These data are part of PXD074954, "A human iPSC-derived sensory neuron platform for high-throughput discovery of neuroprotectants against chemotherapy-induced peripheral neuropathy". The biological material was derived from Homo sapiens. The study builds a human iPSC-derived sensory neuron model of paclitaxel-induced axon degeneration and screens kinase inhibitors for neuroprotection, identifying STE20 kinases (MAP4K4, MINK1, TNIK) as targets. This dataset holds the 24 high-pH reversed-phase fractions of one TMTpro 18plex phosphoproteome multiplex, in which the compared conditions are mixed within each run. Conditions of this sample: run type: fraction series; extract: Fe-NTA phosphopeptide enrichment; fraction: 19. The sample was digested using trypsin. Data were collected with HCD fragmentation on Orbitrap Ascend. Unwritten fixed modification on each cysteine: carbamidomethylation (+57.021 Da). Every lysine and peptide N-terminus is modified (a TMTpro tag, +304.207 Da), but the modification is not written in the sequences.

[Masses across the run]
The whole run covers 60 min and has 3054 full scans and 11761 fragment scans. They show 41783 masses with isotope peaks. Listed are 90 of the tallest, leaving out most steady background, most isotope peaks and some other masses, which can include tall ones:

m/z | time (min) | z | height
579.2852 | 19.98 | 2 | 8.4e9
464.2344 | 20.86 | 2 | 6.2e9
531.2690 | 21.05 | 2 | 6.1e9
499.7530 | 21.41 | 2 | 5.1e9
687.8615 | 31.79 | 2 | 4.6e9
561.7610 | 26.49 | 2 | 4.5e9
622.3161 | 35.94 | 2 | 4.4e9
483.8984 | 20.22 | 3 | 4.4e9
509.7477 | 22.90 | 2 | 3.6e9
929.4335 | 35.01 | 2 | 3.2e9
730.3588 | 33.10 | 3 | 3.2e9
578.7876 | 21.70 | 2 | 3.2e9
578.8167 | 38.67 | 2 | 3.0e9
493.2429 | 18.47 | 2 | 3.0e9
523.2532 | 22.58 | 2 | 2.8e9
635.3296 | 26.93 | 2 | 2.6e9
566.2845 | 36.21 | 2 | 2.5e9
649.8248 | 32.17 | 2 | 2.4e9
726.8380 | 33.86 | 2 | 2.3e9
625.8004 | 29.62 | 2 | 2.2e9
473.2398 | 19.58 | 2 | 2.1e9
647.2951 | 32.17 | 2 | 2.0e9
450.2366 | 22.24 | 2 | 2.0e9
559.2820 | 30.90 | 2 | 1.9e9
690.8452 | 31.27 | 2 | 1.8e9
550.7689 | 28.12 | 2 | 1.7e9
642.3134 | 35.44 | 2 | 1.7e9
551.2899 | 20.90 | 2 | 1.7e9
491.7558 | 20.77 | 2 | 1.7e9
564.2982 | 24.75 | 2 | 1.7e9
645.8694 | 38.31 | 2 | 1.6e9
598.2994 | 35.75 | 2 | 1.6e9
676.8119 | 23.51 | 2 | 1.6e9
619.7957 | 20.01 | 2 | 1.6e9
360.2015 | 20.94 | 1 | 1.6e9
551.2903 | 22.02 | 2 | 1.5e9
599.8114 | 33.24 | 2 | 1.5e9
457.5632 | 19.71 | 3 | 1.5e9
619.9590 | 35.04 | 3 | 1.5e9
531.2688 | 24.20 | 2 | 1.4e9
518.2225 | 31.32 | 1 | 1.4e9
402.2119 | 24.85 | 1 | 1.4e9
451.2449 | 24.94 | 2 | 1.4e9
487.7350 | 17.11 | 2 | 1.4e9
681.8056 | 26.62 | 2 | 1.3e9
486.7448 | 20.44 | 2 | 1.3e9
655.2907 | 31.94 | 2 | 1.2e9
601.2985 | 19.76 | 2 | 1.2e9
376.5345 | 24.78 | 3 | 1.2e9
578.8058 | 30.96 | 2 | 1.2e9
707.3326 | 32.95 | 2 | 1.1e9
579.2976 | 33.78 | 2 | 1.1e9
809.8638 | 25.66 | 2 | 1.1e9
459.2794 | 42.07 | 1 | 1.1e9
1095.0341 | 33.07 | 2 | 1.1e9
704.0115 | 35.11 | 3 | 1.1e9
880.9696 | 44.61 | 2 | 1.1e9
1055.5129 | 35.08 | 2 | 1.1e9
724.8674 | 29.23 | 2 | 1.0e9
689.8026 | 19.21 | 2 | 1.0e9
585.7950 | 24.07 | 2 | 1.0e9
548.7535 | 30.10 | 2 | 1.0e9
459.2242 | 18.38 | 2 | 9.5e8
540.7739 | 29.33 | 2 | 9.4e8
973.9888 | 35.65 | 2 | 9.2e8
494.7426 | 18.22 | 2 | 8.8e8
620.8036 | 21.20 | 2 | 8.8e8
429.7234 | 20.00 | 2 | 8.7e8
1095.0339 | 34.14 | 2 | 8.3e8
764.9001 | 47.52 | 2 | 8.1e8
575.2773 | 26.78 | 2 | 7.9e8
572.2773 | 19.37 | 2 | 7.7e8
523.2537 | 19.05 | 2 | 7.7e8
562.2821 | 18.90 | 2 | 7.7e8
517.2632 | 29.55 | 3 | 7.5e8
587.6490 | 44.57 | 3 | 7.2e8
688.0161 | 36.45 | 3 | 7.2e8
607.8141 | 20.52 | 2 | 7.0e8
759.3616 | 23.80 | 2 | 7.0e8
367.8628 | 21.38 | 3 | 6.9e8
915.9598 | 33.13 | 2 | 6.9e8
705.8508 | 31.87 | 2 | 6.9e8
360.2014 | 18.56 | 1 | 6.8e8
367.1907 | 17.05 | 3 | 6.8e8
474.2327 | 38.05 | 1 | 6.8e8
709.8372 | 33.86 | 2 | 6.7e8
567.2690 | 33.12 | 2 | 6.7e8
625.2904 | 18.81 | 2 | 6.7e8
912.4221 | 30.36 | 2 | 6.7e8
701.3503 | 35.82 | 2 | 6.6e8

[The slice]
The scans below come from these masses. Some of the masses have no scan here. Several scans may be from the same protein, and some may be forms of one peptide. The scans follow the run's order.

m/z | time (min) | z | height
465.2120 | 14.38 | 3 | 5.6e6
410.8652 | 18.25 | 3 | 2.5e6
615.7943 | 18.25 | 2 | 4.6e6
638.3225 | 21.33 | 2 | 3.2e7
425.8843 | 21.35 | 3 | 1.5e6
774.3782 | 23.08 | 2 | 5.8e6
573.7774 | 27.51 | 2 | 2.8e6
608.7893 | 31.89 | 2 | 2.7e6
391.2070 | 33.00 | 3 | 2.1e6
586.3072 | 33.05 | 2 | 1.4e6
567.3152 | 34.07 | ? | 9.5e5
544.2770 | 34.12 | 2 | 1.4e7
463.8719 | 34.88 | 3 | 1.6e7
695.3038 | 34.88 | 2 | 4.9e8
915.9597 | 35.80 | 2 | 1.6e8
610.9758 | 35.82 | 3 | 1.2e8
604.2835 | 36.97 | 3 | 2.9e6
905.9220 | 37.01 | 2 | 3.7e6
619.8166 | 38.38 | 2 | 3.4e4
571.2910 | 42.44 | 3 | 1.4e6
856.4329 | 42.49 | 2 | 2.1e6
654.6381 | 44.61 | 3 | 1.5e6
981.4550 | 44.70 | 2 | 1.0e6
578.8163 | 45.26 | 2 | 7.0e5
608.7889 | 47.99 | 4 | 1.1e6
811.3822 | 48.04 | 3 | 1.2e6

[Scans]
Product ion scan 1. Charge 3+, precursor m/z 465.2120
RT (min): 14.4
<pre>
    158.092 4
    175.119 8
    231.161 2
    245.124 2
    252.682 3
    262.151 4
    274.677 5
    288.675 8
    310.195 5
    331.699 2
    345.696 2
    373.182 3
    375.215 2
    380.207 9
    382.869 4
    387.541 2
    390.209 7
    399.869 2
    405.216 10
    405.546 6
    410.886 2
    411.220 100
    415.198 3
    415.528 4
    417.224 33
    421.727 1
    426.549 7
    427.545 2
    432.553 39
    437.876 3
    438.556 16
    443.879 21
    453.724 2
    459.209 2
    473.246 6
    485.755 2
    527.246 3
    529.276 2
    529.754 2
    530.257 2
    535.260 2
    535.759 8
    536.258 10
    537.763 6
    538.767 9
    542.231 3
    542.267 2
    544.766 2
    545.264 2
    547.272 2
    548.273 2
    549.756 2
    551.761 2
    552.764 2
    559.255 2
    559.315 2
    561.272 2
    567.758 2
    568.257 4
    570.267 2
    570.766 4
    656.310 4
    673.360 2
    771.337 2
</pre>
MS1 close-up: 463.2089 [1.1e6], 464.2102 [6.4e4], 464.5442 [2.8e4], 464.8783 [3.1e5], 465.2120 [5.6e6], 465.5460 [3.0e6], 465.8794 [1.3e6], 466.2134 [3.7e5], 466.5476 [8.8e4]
Top hit: RDNS[Phospho]M[Oxidation]QSR - 99%
Source protein: Tudor domain-containing protein 3 (TDRD3, Q9H7E2)
Fragment ions: y1-NH3 at 158.09 | y1 at 175.12 | b1²⁺ at 231.16 | y2-NH3 at 245.12 | y2 at 262.15 | b2²⁺ at 288.68 | b3²⁺ at 345.70 | y3-NH3 at 373.18 | b4-H3PO4²⁺ at 380.21 | y3 at 390.21 | precursor-H3PO4³⁺ at 432.55 | precursor-CH4SO³⁺ at 443.88 | b5-H3PO4²⁺ at 453.72 | precursor-H2O³⁺ at 459.21 | y4-CH4SO at 473.25 | b2-NH3 at 559.32 | b7-H3PO4²⁺ at 561.27 | b3-NH3 at 673.36

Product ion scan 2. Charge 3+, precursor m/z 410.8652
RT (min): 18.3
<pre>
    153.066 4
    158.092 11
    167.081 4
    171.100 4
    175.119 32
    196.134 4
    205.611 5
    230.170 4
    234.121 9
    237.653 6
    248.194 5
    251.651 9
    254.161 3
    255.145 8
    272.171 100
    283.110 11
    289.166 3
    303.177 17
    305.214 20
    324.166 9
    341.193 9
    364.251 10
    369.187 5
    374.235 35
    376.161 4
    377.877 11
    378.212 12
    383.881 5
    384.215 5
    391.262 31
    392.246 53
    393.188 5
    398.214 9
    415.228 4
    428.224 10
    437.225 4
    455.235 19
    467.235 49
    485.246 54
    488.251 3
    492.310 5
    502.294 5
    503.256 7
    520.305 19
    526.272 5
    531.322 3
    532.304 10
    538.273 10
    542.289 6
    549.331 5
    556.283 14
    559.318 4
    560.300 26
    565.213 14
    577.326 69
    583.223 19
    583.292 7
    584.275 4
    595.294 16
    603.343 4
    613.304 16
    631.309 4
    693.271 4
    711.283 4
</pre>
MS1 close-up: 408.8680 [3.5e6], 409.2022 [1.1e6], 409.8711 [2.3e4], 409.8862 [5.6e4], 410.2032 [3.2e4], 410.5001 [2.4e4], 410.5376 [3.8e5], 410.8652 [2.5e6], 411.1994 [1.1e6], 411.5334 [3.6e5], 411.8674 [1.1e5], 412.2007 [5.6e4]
Top hit: SQGAGSS[Phospho]PR - 99%
Source protein: Zinc finger protein 414 (ZNF414, Q96IQ9)
Fragment ions: y1-NH3 at 158.09 | y3-H3PO4²⁺ at 171.10 | y1 at 175.12 | y2-H2O at 254.16 | y2-NH3 at 255.15 | y2 at 272.17 | y5-H2O²⁺ at 283.11 | tag ion at 305.21 | y3-H3PO4 at 341.19 | a1 at 364.25 | b1 at 392.25 | y4-H3PO4 at 428.22 | y5-H3PO4 at 485.25 | a2 at 492.31 | b2-H2O at 502.29 | b2 at 520.31 | a3 at 549.33 | y6-H3PO4 at 556.28 | b3-H2O at 559.32 | b3-NH3 at 560.30 | y5-H2O at 565.21 | b3 at 577.33 | y5 at 583.22 | y7-H3PO4 at 613.30 | y7-H2O at 693.27 | y7 at 711.28

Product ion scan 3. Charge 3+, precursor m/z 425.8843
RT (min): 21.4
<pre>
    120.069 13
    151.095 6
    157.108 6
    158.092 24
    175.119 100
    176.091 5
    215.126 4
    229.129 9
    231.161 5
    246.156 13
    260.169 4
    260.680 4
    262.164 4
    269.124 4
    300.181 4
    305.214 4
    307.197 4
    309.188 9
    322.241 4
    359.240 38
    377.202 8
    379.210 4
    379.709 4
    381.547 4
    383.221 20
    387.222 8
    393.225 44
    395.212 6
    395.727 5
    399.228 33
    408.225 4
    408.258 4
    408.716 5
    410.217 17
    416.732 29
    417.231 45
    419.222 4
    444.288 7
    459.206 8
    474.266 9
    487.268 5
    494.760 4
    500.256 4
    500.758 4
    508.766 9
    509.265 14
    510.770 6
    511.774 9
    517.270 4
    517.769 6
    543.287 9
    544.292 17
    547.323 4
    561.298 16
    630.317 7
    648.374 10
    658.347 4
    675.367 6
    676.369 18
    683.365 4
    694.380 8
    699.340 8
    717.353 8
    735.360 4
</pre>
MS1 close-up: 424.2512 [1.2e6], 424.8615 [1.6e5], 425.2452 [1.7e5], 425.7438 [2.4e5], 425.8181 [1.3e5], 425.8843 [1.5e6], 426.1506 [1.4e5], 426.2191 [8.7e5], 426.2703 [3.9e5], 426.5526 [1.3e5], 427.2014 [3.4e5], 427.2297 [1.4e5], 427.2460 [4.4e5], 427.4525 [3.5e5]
Top hit: RSS[Phospho]SDIAR - 80%; RS[Phospho]SSDIAR - 15%
Too few site-determining ions to place the modification firmly.
Source protein: Polyhomeotic-like protein 1 (PHC1, P78364)
Fragment ions, assuming the first: y1-H2O at 157.11 | y1-NH3 at 158.09 | y1 at 175.12 | y2-NH3 at 229.13 | b1²⁺ at 231.16 | y2 at 246.16 | tag ion at 305.21 | b3-H3PO4²⁺ at 309.19 | y3 at 359.24 | precursor-H3PO4³⁺ at 393.23 | b5-H3PO4²⁺ at 410.22 | b5²⁺ at 459.21 | y4 at 474.27 | y5-H2O at 543.29 | y5 at 561.30 | y6-H3PO4 at 630.32 | y7-H3PO4 at 717.35

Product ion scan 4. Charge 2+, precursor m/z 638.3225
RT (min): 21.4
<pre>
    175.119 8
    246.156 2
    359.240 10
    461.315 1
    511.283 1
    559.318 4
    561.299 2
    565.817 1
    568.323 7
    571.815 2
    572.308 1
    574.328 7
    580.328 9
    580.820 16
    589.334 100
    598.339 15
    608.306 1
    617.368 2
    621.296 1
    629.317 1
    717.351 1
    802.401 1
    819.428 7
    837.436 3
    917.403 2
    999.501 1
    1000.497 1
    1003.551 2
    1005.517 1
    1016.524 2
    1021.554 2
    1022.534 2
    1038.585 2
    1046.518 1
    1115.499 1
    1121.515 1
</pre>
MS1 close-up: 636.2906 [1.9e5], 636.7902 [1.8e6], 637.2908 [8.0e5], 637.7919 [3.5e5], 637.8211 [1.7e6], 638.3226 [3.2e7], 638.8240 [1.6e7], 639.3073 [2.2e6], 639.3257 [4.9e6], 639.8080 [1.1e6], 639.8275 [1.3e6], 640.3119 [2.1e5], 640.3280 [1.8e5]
Top hit: RS[Phospho]SSDIAR - 50%; RSS[Phospho]SDIAR - 50%
Too few site-determining ions to place the modification firmly.
Source protein: Polyhomeotic-like protein 1 (PHC1, P78364)
Fragment ions, assuming the first: y1 at 175.12 | y2 at 246.16 | y3 at 359.24 | b1 at 461.32 | y5 at 561.30 | precursor-H3PO4²⁺ at 589.33 | b3-H3PO4 at 617.37 | precursor-H2O²⁺ at 629.32 | y7-H3PO4 at 717.35 | b5-H3PO4 at 819.43 | b5 at 917.40 | b7-H3PO4 at 1003.55

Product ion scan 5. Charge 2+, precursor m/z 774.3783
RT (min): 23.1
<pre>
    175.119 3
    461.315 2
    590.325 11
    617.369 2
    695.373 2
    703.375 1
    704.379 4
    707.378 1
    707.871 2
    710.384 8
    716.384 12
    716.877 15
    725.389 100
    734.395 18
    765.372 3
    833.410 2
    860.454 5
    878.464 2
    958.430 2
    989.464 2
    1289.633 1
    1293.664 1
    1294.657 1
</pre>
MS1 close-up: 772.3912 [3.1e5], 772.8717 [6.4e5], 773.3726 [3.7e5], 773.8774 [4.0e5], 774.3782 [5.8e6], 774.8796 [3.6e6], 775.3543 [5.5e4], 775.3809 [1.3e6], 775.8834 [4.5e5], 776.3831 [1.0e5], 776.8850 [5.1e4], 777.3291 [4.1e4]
Top hit: RSS[Phospho]QDSLNTR - 45%; RS[Phospho]SQDSLNTR - 40%
Too few site-determining ions to place the modification firmly.
Source protein: E3 ubiquitin-protein ligase MARCHF7 (MARCHF7, Q9H992)
Fragment ions, assuming the first: y1 at 175.12 | b1 at 461.32 | y5 at 590.33 | b3-H3PO4 at 617.37 | precursor-H3PO4²⁺ at 725.39 | precursor-H2O²⁺ at 765.37 | y7 at 833.41 | b5-H3PO4 at 860.45 | b5 at 958.43 | y9-H3PO4 at 989.46

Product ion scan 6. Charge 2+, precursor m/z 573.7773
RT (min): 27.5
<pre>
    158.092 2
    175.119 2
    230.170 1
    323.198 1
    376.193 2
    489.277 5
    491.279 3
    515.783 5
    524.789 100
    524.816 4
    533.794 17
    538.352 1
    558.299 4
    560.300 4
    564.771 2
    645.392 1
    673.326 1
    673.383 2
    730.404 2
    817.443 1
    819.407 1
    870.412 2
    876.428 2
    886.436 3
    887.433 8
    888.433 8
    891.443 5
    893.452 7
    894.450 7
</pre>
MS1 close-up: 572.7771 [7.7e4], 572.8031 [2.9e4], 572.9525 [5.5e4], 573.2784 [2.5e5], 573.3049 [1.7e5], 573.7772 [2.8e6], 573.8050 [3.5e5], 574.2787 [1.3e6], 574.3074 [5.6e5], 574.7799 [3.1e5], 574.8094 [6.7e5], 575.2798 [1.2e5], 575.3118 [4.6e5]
Top hit: ADS[Phospho]IGSGR - 99%
Source protein: Arf-GAP with GTPase, ANK repeat and PH domain-containing protein 1 (AGAP1, Q9UPQ3)
Fragment ions: y1-NH3 at 158.09 | y1 at 175.12 | y4 at 376.19 | y5 at 489.28 | b2 at 491.28 | precursor-H3PO4²⁺ at 524.79 | y6-H3PO4 at 558.30 | b3-H3PO4 at 560.30 | precursor-H2O²⁺ at 564.77 | y7-H3PO4 at 673.33 | b4-H3PO4 at 673.38 | b5-H3PO4 at 730.40 | b6-H3PO4 at 817.44

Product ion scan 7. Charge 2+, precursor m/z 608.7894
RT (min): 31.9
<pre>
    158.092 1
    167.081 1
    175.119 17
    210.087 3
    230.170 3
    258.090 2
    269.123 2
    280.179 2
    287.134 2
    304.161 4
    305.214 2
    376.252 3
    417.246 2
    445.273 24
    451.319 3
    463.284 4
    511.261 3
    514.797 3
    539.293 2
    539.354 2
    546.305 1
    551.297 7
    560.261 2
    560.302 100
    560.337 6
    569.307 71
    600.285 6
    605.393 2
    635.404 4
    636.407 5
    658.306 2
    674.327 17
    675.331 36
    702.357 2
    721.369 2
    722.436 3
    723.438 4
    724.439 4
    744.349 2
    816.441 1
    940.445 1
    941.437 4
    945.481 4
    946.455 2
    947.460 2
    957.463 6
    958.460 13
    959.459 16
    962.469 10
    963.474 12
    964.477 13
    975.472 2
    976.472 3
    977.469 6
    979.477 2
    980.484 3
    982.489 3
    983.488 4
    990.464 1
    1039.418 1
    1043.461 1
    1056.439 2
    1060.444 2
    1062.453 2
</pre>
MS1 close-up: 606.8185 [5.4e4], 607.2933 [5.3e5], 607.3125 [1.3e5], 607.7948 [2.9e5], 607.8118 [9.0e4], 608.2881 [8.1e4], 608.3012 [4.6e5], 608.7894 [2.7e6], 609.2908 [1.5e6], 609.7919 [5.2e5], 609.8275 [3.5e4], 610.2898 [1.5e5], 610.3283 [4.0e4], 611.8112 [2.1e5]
Top hit: AS[Phospho]PCLER - 80%; another sequence or form - 20%
Source protein: a variant or close relative of Ankyrin-2 (ANK2, Q01484), if the peptide is right
Fragment ions: y1-NH3 at 158.09 | y1 at 175.12 | y2-NH3 at 287.13 | y2 at 304.16 | tag ion at 305.21 | b1 at 376.25 | y3 at 417.25 | b2-H3PO4 at 445.27 | y5 at 674.33 | b4-H3PO4 at 702.36

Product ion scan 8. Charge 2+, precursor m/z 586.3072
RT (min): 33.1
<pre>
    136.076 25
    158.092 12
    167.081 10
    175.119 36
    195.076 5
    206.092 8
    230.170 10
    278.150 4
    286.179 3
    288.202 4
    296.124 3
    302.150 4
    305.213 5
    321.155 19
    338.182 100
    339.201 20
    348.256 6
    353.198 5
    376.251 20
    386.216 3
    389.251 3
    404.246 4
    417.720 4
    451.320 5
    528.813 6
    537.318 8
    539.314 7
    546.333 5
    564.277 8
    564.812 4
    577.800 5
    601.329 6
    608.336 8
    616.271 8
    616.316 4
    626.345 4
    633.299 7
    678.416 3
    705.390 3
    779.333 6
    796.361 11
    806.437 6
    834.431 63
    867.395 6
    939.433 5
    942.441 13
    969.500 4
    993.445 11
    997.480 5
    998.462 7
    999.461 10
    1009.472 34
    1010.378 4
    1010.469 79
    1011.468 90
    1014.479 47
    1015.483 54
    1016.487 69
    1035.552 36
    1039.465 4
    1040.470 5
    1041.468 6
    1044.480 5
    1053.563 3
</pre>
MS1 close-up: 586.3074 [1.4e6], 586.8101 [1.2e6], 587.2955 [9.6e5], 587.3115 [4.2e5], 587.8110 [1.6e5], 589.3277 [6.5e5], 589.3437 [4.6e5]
Top hit: AYS[Dehydrated]PEYR - 85%; another sequence or form - 15%
Source protein: Tight junction protein 2 (TJP2, Q9UDY2)
Fragment ions: immonium Y at 136.08 | y1-NH3 at 158.09 | y1 at 175.12 | int. S[Dehydrated]PE at 296.12 | tag ion at 305.21 | y2-NH3 at 321.16 | y2 at 338.18 | a1 at 348.26 | b1 at 376.25 | b2 at 539.31 | y4 at 564.28 | b3 at 608.34 | y5-NH3 at 616.27 | y5 at 633.30 | b4 at 705.39 | y6-NH3 at 779.33 | y6 at 796.36 | a5 at 806.44 | b5 at 834.43

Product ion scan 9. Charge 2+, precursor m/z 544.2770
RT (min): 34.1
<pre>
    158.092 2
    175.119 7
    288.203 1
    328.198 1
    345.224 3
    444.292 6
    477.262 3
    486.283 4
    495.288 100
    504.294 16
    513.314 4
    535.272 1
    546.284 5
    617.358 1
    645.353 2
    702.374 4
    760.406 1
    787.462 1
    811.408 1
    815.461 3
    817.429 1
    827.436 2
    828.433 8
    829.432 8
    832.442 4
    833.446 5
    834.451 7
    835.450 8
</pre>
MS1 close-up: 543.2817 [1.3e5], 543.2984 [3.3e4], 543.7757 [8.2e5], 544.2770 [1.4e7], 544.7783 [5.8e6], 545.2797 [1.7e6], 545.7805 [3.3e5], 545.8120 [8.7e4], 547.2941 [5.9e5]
Top hit: GDS[Phospho]VGLR - 99%
Source protein: Tight junction protein 2 (TJP2, Q9UDY2) (or a close relative)
Fragment ions: y1-NH3 at 158.09 | y1 at 175.12 | y2 at 288.20 | y3-NH3 at 328.20 | y3 at 345.22 | y4 at 444.29 | b2 at 477.26 | precursor-H3PO4²⁺ at 495.29 | y5-H3PO4 at 513.31 | precursor-H2O²⁺ at 535.27 | b3-H3PO4 at 546.28 | b4-H3PO4 at 645.35 | b5-H3PO4 at 702.37 | b6-H3PO4 at 815.46

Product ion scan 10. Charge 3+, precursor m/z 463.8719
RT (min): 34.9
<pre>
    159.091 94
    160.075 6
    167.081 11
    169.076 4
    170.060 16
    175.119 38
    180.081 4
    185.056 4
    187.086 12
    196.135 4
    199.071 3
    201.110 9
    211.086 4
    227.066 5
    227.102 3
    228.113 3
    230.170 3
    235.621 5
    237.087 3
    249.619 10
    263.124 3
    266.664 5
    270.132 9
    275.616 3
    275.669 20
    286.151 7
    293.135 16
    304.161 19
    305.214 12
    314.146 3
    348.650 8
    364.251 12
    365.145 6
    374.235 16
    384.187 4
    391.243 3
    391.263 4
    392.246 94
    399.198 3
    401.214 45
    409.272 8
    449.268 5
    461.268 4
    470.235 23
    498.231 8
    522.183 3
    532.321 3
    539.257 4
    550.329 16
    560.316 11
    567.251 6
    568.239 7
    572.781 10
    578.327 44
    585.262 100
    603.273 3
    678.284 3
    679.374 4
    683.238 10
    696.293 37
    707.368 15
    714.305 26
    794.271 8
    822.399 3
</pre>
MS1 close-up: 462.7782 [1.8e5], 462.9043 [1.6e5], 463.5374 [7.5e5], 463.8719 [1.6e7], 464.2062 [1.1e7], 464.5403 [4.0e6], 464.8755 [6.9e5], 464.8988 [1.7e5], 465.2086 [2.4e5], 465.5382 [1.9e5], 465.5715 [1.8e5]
Top hit: SWEDS[Phospho]PER - 99%
Source protein: Tight junction protein 2 (TJP2, Q9UDY2)
Fragment ions: immonium W at 159.09 | y1 at 175.12 | y3²⁺ at 201.11 | int. PE at 227.10 | y4-H3PO4²⁺ at 235.62 | y2-H2O at 286.15 | y5-H3PO4²⁺ at 293.14 | y2 at 304.16 | tag ion at 305.21 | a1 at 364.25 | y3-NH3 at 384.19 | b1 at 392.25 | y3 at 401.21 | y4-H3PO4 at 470.24 | a2 at 550.33 | b2-H2O at 560.32 | b2 at 578.33 | y5-H3PO4 at 585.26 | a3 at 679.37 | y5 at 683.24 | b3 at 707.37 | y6-H3PO4 at 714.31 | y6-H2O at 794.27 | b4 at 822.40

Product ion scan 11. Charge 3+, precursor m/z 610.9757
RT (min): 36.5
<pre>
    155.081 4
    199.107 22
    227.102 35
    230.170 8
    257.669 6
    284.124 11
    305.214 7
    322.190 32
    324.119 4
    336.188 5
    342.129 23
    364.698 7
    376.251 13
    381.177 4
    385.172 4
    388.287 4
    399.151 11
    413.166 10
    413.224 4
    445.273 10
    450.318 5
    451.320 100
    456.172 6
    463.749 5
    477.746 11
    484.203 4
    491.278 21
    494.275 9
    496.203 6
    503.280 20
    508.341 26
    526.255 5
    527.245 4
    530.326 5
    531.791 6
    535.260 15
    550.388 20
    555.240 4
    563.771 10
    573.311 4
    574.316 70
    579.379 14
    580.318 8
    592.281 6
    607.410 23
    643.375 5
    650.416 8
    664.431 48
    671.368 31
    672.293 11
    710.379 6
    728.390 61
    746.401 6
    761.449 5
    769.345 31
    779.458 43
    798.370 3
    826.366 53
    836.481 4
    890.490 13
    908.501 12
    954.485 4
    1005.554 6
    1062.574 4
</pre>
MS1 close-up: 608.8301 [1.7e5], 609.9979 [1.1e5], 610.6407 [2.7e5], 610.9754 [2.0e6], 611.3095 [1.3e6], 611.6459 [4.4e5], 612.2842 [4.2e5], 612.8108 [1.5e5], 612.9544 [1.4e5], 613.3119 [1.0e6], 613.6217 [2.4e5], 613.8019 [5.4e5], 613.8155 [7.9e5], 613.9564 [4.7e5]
Top hit: ADT[Phospho]PGPEDGGVK - 99%
Source protein: Histone-lysine N-methyltransferase 2D (KMT2D, O14686)
Fragment ions: int. PG at 155.08 | int. PE-CO at 199.11 | int. PE at 227.10 | int. GPE at 284.12 | tag ion at 305.21 | int. PED-H2O at 324.12 | int. PED at 342.13 | b1 at 376.25 | int. PGPE at 381.18 | int. GPED at 399.15 | y1 at 451.32 | int. PEDGG at 456.17 | b2 at 491.28 | y7-H2O²⁺ at 494.28 | int. PGPED at 496.20 | y7²⁺ at 503.28 | y8²⁺ at 531.79 | y2 at 550.39 | int. PEDGGV at 555.24 | b3-H3PO4 at 574.32 | y9²⁺ at 580.32 | y3 at 607.41 | y4 at 664.43 | b4-H3PO4 at 671.37 | b3 at 672.29 | b5-H3PO4 at 728.39 | y5-H2O at 761.45 | b4 at 769.35 | y5 at 779.46 | a5 at 798.37 | b5 at 826.37 | y6-H2O at 890.49 | y6 at 908.50 | b7-H3PO4 at 954.49 | y7 at 1005.55 | y8 at 1062.57

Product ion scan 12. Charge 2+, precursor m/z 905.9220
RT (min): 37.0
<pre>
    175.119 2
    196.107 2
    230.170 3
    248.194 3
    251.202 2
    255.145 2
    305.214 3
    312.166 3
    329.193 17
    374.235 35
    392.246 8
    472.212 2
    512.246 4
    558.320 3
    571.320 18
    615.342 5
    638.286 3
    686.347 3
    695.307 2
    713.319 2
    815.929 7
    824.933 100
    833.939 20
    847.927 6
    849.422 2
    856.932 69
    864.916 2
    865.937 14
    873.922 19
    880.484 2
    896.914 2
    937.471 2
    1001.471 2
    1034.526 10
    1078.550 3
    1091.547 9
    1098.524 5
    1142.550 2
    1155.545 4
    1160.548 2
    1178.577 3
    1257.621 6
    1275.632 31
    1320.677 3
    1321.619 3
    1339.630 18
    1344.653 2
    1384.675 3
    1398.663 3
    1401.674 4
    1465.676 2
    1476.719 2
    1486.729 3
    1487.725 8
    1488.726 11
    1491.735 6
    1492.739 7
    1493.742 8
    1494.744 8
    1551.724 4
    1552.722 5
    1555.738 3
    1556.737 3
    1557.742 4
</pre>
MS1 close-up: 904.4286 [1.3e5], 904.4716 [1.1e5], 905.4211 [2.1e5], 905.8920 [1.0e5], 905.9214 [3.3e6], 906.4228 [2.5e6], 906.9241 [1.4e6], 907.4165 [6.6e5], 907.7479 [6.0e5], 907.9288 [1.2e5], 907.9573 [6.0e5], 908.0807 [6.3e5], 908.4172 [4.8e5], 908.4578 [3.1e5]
Top hit: S[Phospho]PSGPPAM[Oxidation]DLEGPR - 99%
Source protein: Amyloid-beta A4 precursor protein-binding family A member 3 (APBA3, O96018)
Fragment ions: y1 at 175.12 | y2-NH3 at 255.15 | tag ion at 305.21 | y3-NH3 at 312.17 | y3 at 329.19 | b1 at 472.21 | b3-H3PO4 at 558.32 | y5 at 571.32 | b4-H3PO4 at 615.34 | b3-H2O at 638.29 | y6 at 686.35 | b4-H2O at 695.31 | b4 at 713.32 | precursor-H3PO4²⁺ at 856.93 | precursor-CH4SO²⁺ at 873.92 | b7-H3PO4 at 880.48 | precursor-H2O²⁺ at 896.91 | y9-CH4SO at 937.47 | y9 at 1001.47 | y10-CH4SO at 1034.53 | y11-CH4SO at 1091.55 | y10 at 1098.52 | b9-H3PO4 at 1142.55 | y11 at 1155.55 | y12-CH4SO at 1178.58 | y13-CH4SO at 1275.63 | y13-H2O at 1321.62 | y13 at 1339.63 | b11-H3PO4 at 1384.68

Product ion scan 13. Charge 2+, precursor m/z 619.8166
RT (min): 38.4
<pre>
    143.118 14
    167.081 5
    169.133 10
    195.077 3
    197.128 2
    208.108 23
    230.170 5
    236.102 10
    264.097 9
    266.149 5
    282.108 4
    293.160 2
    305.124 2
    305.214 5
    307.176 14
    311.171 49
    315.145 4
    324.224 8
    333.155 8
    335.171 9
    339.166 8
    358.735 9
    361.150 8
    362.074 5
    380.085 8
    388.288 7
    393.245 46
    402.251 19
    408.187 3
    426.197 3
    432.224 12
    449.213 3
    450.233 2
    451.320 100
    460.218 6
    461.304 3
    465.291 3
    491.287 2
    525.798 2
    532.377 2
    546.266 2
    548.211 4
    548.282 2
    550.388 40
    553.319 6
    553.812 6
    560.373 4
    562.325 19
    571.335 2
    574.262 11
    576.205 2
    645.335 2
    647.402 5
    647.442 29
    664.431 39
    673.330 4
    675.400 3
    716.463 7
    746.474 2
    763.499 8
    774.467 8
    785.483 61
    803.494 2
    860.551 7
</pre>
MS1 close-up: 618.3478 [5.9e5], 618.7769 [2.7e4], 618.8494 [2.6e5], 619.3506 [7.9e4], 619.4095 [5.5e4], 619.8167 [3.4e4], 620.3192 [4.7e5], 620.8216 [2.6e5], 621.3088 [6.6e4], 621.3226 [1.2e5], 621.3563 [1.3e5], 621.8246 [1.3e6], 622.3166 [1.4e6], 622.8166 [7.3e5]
Top hit: unidentified

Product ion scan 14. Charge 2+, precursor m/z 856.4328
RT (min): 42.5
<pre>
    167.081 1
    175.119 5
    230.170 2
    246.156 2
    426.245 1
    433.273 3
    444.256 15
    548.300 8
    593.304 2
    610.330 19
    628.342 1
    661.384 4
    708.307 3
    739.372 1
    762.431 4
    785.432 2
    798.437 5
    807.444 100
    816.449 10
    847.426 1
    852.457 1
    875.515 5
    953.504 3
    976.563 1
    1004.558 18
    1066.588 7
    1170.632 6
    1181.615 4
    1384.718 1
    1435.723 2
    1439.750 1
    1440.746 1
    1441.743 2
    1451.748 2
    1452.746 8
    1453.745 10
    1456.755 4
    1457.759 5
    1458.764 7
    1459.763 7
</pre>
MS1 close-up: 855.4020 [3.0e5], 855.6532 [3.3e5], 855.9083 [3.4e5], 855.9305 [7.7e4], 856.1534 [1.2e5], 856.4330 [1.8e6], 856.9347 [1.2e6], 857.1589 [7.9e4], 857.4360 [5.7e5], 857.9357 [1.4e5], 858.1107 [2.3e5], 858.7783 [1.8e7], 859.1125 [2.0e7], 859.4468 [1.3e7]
Top hit: QDITLEPS[Phospho]PTAR - 99%
Source protein: Methyl-CpG-binding domain protein 6 (MBD6, Q96DN6)
Fragment ions: y1 at 175.12 | y2 at 246.16 | y4-H2O at 426.25 | b1 at 433.27 | y4 at 444.26 | b2 at 548.30 | y6-H3PO4 at 610.33 | b3 at 661.38 | y6 at 708.31 | y7-H3PO4 at 739.37 | b4 at 762.43 | precursor-H3PO4²⁺ at 807.44 | precursor-H2O²⁺ at 847.43 | y8-H3PO4 at 852.46 | b5 at 875.52 | y9-H3PO4 at 953.50 | a6 at 976.56 | b6 at 1004.56 | y10-H3PO4 at 1066.59 | b8-H3PO4 at 1170.63 | y11-H3PO4 at 1181.62

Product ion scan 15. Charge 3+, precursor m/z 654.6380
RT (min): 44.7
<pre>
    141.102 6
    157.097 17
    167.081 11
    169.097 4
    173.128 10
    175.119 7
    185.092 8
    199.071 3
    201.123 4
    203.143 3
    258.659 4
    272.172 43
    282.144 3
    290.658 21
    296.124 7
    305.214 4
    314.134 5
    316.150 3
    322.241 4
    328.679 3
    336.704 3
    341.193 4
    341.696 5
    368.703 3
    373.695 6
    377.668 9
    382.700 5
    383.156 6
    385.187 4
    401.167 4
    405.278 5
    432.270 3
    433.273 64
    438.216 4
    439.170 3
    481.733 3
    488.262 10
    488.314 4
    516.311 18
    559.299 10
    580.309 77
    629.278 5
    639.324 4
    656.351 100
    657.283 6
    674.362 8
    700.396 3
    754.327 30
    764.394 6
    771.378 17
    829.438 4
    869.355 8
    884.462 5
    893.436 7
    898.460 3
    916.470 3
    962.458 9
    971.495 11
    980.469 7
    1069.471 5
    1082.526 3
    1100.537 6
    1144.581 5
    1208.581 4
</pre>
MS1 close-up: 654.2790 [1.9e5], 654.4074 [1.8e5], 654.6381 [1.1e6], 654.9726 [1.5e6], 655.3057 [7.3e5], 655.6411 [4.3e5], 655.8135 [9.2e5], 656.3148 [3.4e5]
Top hit: QM[Oxidation]PSESLDPAFS[Phospho]PR - 99%
Source protein: BRISC complex subunit Abraxas 2 (ABRAXAS2, Q15018)
Fragment ions: int. PA-CO at 141.10 | int. PS-CO at 157.10 | int. PS-H2O at 167.08 | int. PA at 169.10 | int. SL-CO at 173.13 | y1 at 175.12 | int. PS at 185.09 | int. SL at 201.12 | y2 at 272.17 | int. PSE-H2O at 296.12 | tag ion at 305.21 | int. PSE at 314.13 | int. SLD at 316.15 | y6-H3PO4²⁺ at 328.68 | y3-H3PO4 at 341.19 | y6²⁺ at 377.67 | int. PSES at 401.17 | a1 at 405.28 | b1 at 433.27 | y3 at 439.17 | y4-H3PO4 at 488.26 | b2-CH4SO at 516.31 | y5-H3PO4 at 559.30 | b2 at 580.31 | int. PSESLD at 629.28 | y6-H3PO4 at 656.35 | b4-CH4SO at 700.40 | y6 at 754.33 | b4 at 764.39 | y7-H3PO4 at 771.38 | b5-CH4SO at 829.44 | y7 at 869.36 | y8-H3PO4 at 884.46 | b5 at 893.44 | b6-CH4SO at 916.47 | b6-H2O at 962.46 | y9-H3PO4 at 971.50 | b6 at 980.47 | y9 at 1069.47 | y10-H3PO4 at 1100.54 | b8-CH4SO at 1144.58 | b8 at 1208.58

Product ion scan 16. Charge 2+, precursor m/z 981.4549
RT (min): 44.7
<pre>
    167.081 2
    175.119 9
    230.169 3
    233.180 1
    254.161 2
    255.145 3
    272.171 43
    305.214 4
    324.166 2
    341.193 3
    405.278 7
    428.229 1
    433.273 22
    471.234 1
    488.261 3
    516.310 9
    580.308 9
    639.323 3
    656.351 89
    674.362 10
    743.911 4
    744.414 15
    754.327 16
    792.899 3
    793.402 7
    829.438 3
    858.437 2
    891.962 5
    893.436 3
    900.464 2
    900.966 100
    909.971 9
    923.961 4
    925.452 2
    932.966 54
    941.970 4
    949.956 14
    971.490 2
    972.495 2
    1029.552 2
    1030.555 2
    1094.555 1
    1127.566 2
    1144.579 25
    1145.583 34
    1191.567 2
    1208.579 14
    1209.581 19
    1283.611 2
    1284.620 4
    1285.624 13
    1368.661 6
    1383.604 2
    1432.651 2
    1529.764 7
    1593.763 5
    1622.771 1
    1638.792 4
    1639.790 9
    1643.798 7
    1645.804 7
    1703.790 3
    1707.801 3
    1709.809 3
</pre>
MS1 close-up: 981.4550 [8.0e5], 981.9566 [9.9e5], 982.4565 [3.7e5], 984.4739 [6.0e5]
The same neutral mass as scan 15, in a different charge state and at about the same time. Shared peaks include scan 15's b1, b2, b5, b8, y1, y2 and y6.
Top hit: QM[Oxidation]PSESLDPAFS[Phospho]PR - 99%
Source protein: BRISC complex subunit Abraxas 2 (ABRAXAS2, Q15018)
Fragment ions: y1 at 175.12 | y2-H2O at 254.16 | y2-NH3 at 255.15 | y2 at 272.17 | tag ion at 305.21 | y3-H3PO4 at 341.19 | a1 at 405.28 | b1 at 433.27 | y4-H3PO4 at 488.26 | b2-CH4SO at 516.31 | b2 at 580.31 | y6-H3PO4 at 656.35 | y6 at 754.33 | b5-CH4SO at 829.44 | b5 at 893.44 | y9-H3PO4 at 971.49 | y9-H3PO4 13C at 972.50 | b7-CH4SO at 1029.55 | b7-CH4SO 13C at 1030.56 | b8-CH4SO at 1144.58 | b8-CH4SO 13C at 1145.58 | b8 at 1208.58 | b8 13C at 1209.58 | y12-H3PO4 at 1284.62

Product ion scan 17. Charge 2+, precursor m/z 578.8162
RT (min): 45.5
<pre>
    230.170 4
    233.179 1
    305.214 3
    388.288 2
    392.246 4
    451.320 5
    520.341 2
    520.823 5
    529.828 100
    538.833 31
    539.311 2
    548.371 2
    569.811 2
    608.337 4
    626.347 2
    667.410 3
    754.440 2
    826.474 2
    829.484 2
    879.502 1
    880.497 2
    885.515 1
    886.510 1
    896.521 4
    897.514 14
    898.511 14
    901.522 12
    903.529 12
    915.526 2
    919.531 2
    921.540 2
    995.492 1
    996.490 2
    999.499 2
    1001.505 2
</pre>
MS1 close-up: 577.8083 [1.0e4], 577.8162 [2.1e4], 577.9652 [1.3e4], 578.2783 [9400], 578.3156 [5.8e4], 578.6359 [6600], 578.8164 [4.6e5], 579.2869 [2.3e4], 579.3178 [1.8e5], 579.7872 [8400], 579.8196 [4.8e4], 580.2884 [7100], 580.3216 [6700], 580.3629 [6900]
Top hit: no reliable match

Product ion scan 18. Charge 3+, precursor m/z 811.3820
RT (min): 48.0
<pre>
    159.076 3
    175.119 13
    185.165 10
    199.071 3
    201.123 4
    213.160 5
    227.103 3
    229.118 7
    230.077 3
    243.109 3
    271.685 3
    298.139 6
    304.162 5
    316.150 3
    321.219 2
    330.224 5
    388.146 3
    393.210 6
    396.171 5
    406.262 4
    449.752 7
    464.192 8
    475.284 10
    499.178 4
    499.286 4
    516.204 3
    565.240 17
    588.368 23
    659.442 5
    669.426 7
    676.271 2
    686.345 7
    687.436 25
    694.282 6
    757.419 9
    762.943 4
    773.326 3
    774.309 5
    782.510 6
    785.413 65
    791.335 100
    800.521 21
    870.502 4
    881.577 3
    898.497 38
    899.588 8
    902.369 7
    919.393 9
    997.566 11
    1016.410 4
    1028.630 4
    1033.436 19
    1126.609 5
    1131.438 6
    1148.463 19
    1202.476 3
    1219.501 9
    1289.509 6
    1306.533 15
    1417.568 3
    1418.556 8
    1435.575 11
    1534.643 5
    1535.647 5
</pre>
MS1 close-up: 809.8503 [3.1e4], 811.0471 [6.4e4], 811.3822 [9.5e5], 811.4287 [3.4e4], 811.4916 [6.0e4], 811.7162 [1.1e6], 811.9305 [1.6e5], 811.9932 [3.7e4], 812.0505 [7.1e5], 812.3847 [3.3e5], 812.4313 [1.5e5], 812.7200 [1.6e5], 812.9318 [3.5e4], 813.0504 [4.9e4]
Top hit: TS[Phospho]LVIVESADNQPETCER - 98%
Source protein: Ankyrin-2 (ANK2, Q01484)
Fragment ions: int. SA at 159.08 | y1 at 175.12 | int. LV-CO at 185.17 | int. VE-CO at 201.12 | int. LV at 213.16 | int. PE at 227.10 | int. VE at 229.12 | int. DN at 230.08 | int. NQ at 243.11 | int. VES-H2O at 298.14 | y2 at 304.16 | int. VES at 316.15 | int. SADN at 388.15 | y6²⁺ at 396.17 | b1 at 406.26 | y3 at 464.19 | b2-H3PO4 at 475.28 | y4 at 565.24 | b3-H3PO4 at 588.37 | y5-H2O at 676.27 | b3 at 686.35 | b4-H3PO4 at 687.44 | y5 at 694.28 | a4 at 757.42 | y6-H2O at 773.33 | y6-NH3 at 774.31 | b4 at 785.41 | y6 at 791.34 | b5-H3PO4 at 800.52 | a5 at 870.50 | b5 at 898.50 | b6-H3PO4 at 899.59 | y7-NH3 at 902.37 | y7 at 919.39 | b6 at 997.57 | y8-NH3 at 1016.41 | b7-H3PO4 at 1028.63 | y8 at 1033.44 | b7 at 1126.61 | y9-NH3 at 1131.44 | y9 at 1148.46 | y10-NH3 at 1202.48 | y10 at 1219.50 | y11-NH3 at 1289.51 | y11 at 1306.53 | y12-H2O at 1417.57 | y12-NH3 at 1418.56 | y12 at 1435.58 | y13 at 1534.64 | y13 13C at 1535.65

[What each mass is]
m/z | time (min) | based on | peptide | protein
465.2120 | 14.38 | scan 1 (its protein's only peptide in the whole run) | RDNS[Phospho]M[Oxidation]QSR | TDRD3 (rests on one peptide)
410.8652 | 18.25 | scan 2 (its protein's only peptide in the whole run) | SQGAGSS[Phospho]PR | ZNF414 (rests on one peptide)
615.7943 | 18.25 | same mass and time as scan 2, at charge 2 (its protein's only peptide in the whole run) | SQGAGSS[Phospho]PR | ZNF414 (rests on one peptide)
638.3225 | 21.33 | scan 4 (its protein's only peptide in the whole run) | RS[Phospho]SSDIAR (site uncertain) | PHC1 (rests on one peptide)
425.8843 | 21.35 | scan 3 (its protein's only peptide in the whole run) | RSS[Phospho]SDIAR (site uncertain) | PHC1 (rests on one peptide)
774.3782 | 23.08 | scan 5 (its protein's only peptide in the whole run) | RSS[Phospho]QDSLNTR (site uncertain) | MARCHF7 (rests on one peptide)
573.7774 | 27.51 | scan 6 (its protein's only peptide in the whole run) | ADS[Phospho]IGSGR | AGAP1 (rests on one peptide)
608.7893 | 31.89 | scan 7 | AS[Phospho]PCLER (uncertain) | a variant or close relative of ANK2, if the peptide is right
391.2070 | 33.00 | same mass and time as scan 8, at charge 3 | AYS[Dehydrated]PEYR | TJP2
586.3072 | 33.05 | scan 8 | AYS[Dehydrated]PEYR | TJP2
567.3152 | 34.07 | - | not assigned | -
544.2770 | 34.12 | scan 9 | GDS[Phospho]VGLR | TJP2 (or a close relative)
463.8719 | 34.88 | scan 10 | SWEDS[Phospho]PER | TJP2
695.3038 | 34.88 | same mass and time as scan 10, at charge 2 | SWEDS[Phospho]PER | TJP2
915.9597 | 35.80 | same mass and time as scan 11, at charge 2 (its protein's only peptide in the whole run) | ADT[Phospho]PGPEDGGVK | KMT2D (rests on one peptide)
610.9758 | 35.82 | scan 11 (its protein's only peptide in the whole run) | ADT[Phospho]PGPEDGGVK | KMT2D (rests on one peptide)
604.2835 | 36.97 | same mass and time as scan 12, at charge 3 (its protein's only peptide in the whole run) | S[Phospho]PSGPPAM[Oxidation]DLEGPR | APBA3 (rests on one peptide)
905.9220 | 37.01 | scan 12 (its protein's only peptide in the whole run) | S[Phospho]PSGPPAM[Oxidation]DLEGPR | APBA3 (rests on one peptide)
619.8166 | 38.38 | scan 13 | not assigned | -
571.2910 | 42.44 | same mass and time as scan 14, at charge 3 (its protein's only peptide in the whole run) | QDITLEPS[Phospho]PTAR | MBD6 (rests on one peptide)
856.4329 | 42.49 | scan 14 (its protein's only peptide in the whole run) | QDITLEPS[Phospho]PTAR | MBD6 (rests on one peptide)
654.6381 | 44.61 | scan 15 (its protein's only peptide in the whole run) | QM[Oxidation]PSESLDPAFS[Phospho]PR | ABRAXAS2 (rests on one peptide)
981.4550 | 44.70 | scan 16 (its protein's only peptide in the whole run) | QM[Oxidation]PSESLDPAFS[Phospho]PR | ABRAXAS2 (rests on one peptide)
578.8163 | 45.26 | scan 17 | not assigned | -
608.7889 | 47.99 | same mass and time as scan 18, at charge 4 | TS[Phospho]LVIVESADNQPETCER | ANK2
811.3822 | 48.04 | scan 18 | TS[Phospho]LVIVESADNQPETCER | ANK2

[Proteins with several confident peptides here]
- Scans 8, 9 and 10: 3 peptides of Tight junction protein 2 (TJP2, Q9UDY2). These scans cover residues 170-177, 264-270 and 518-524 of its 1190 residues. 1 of the peptides could also come from a close relative.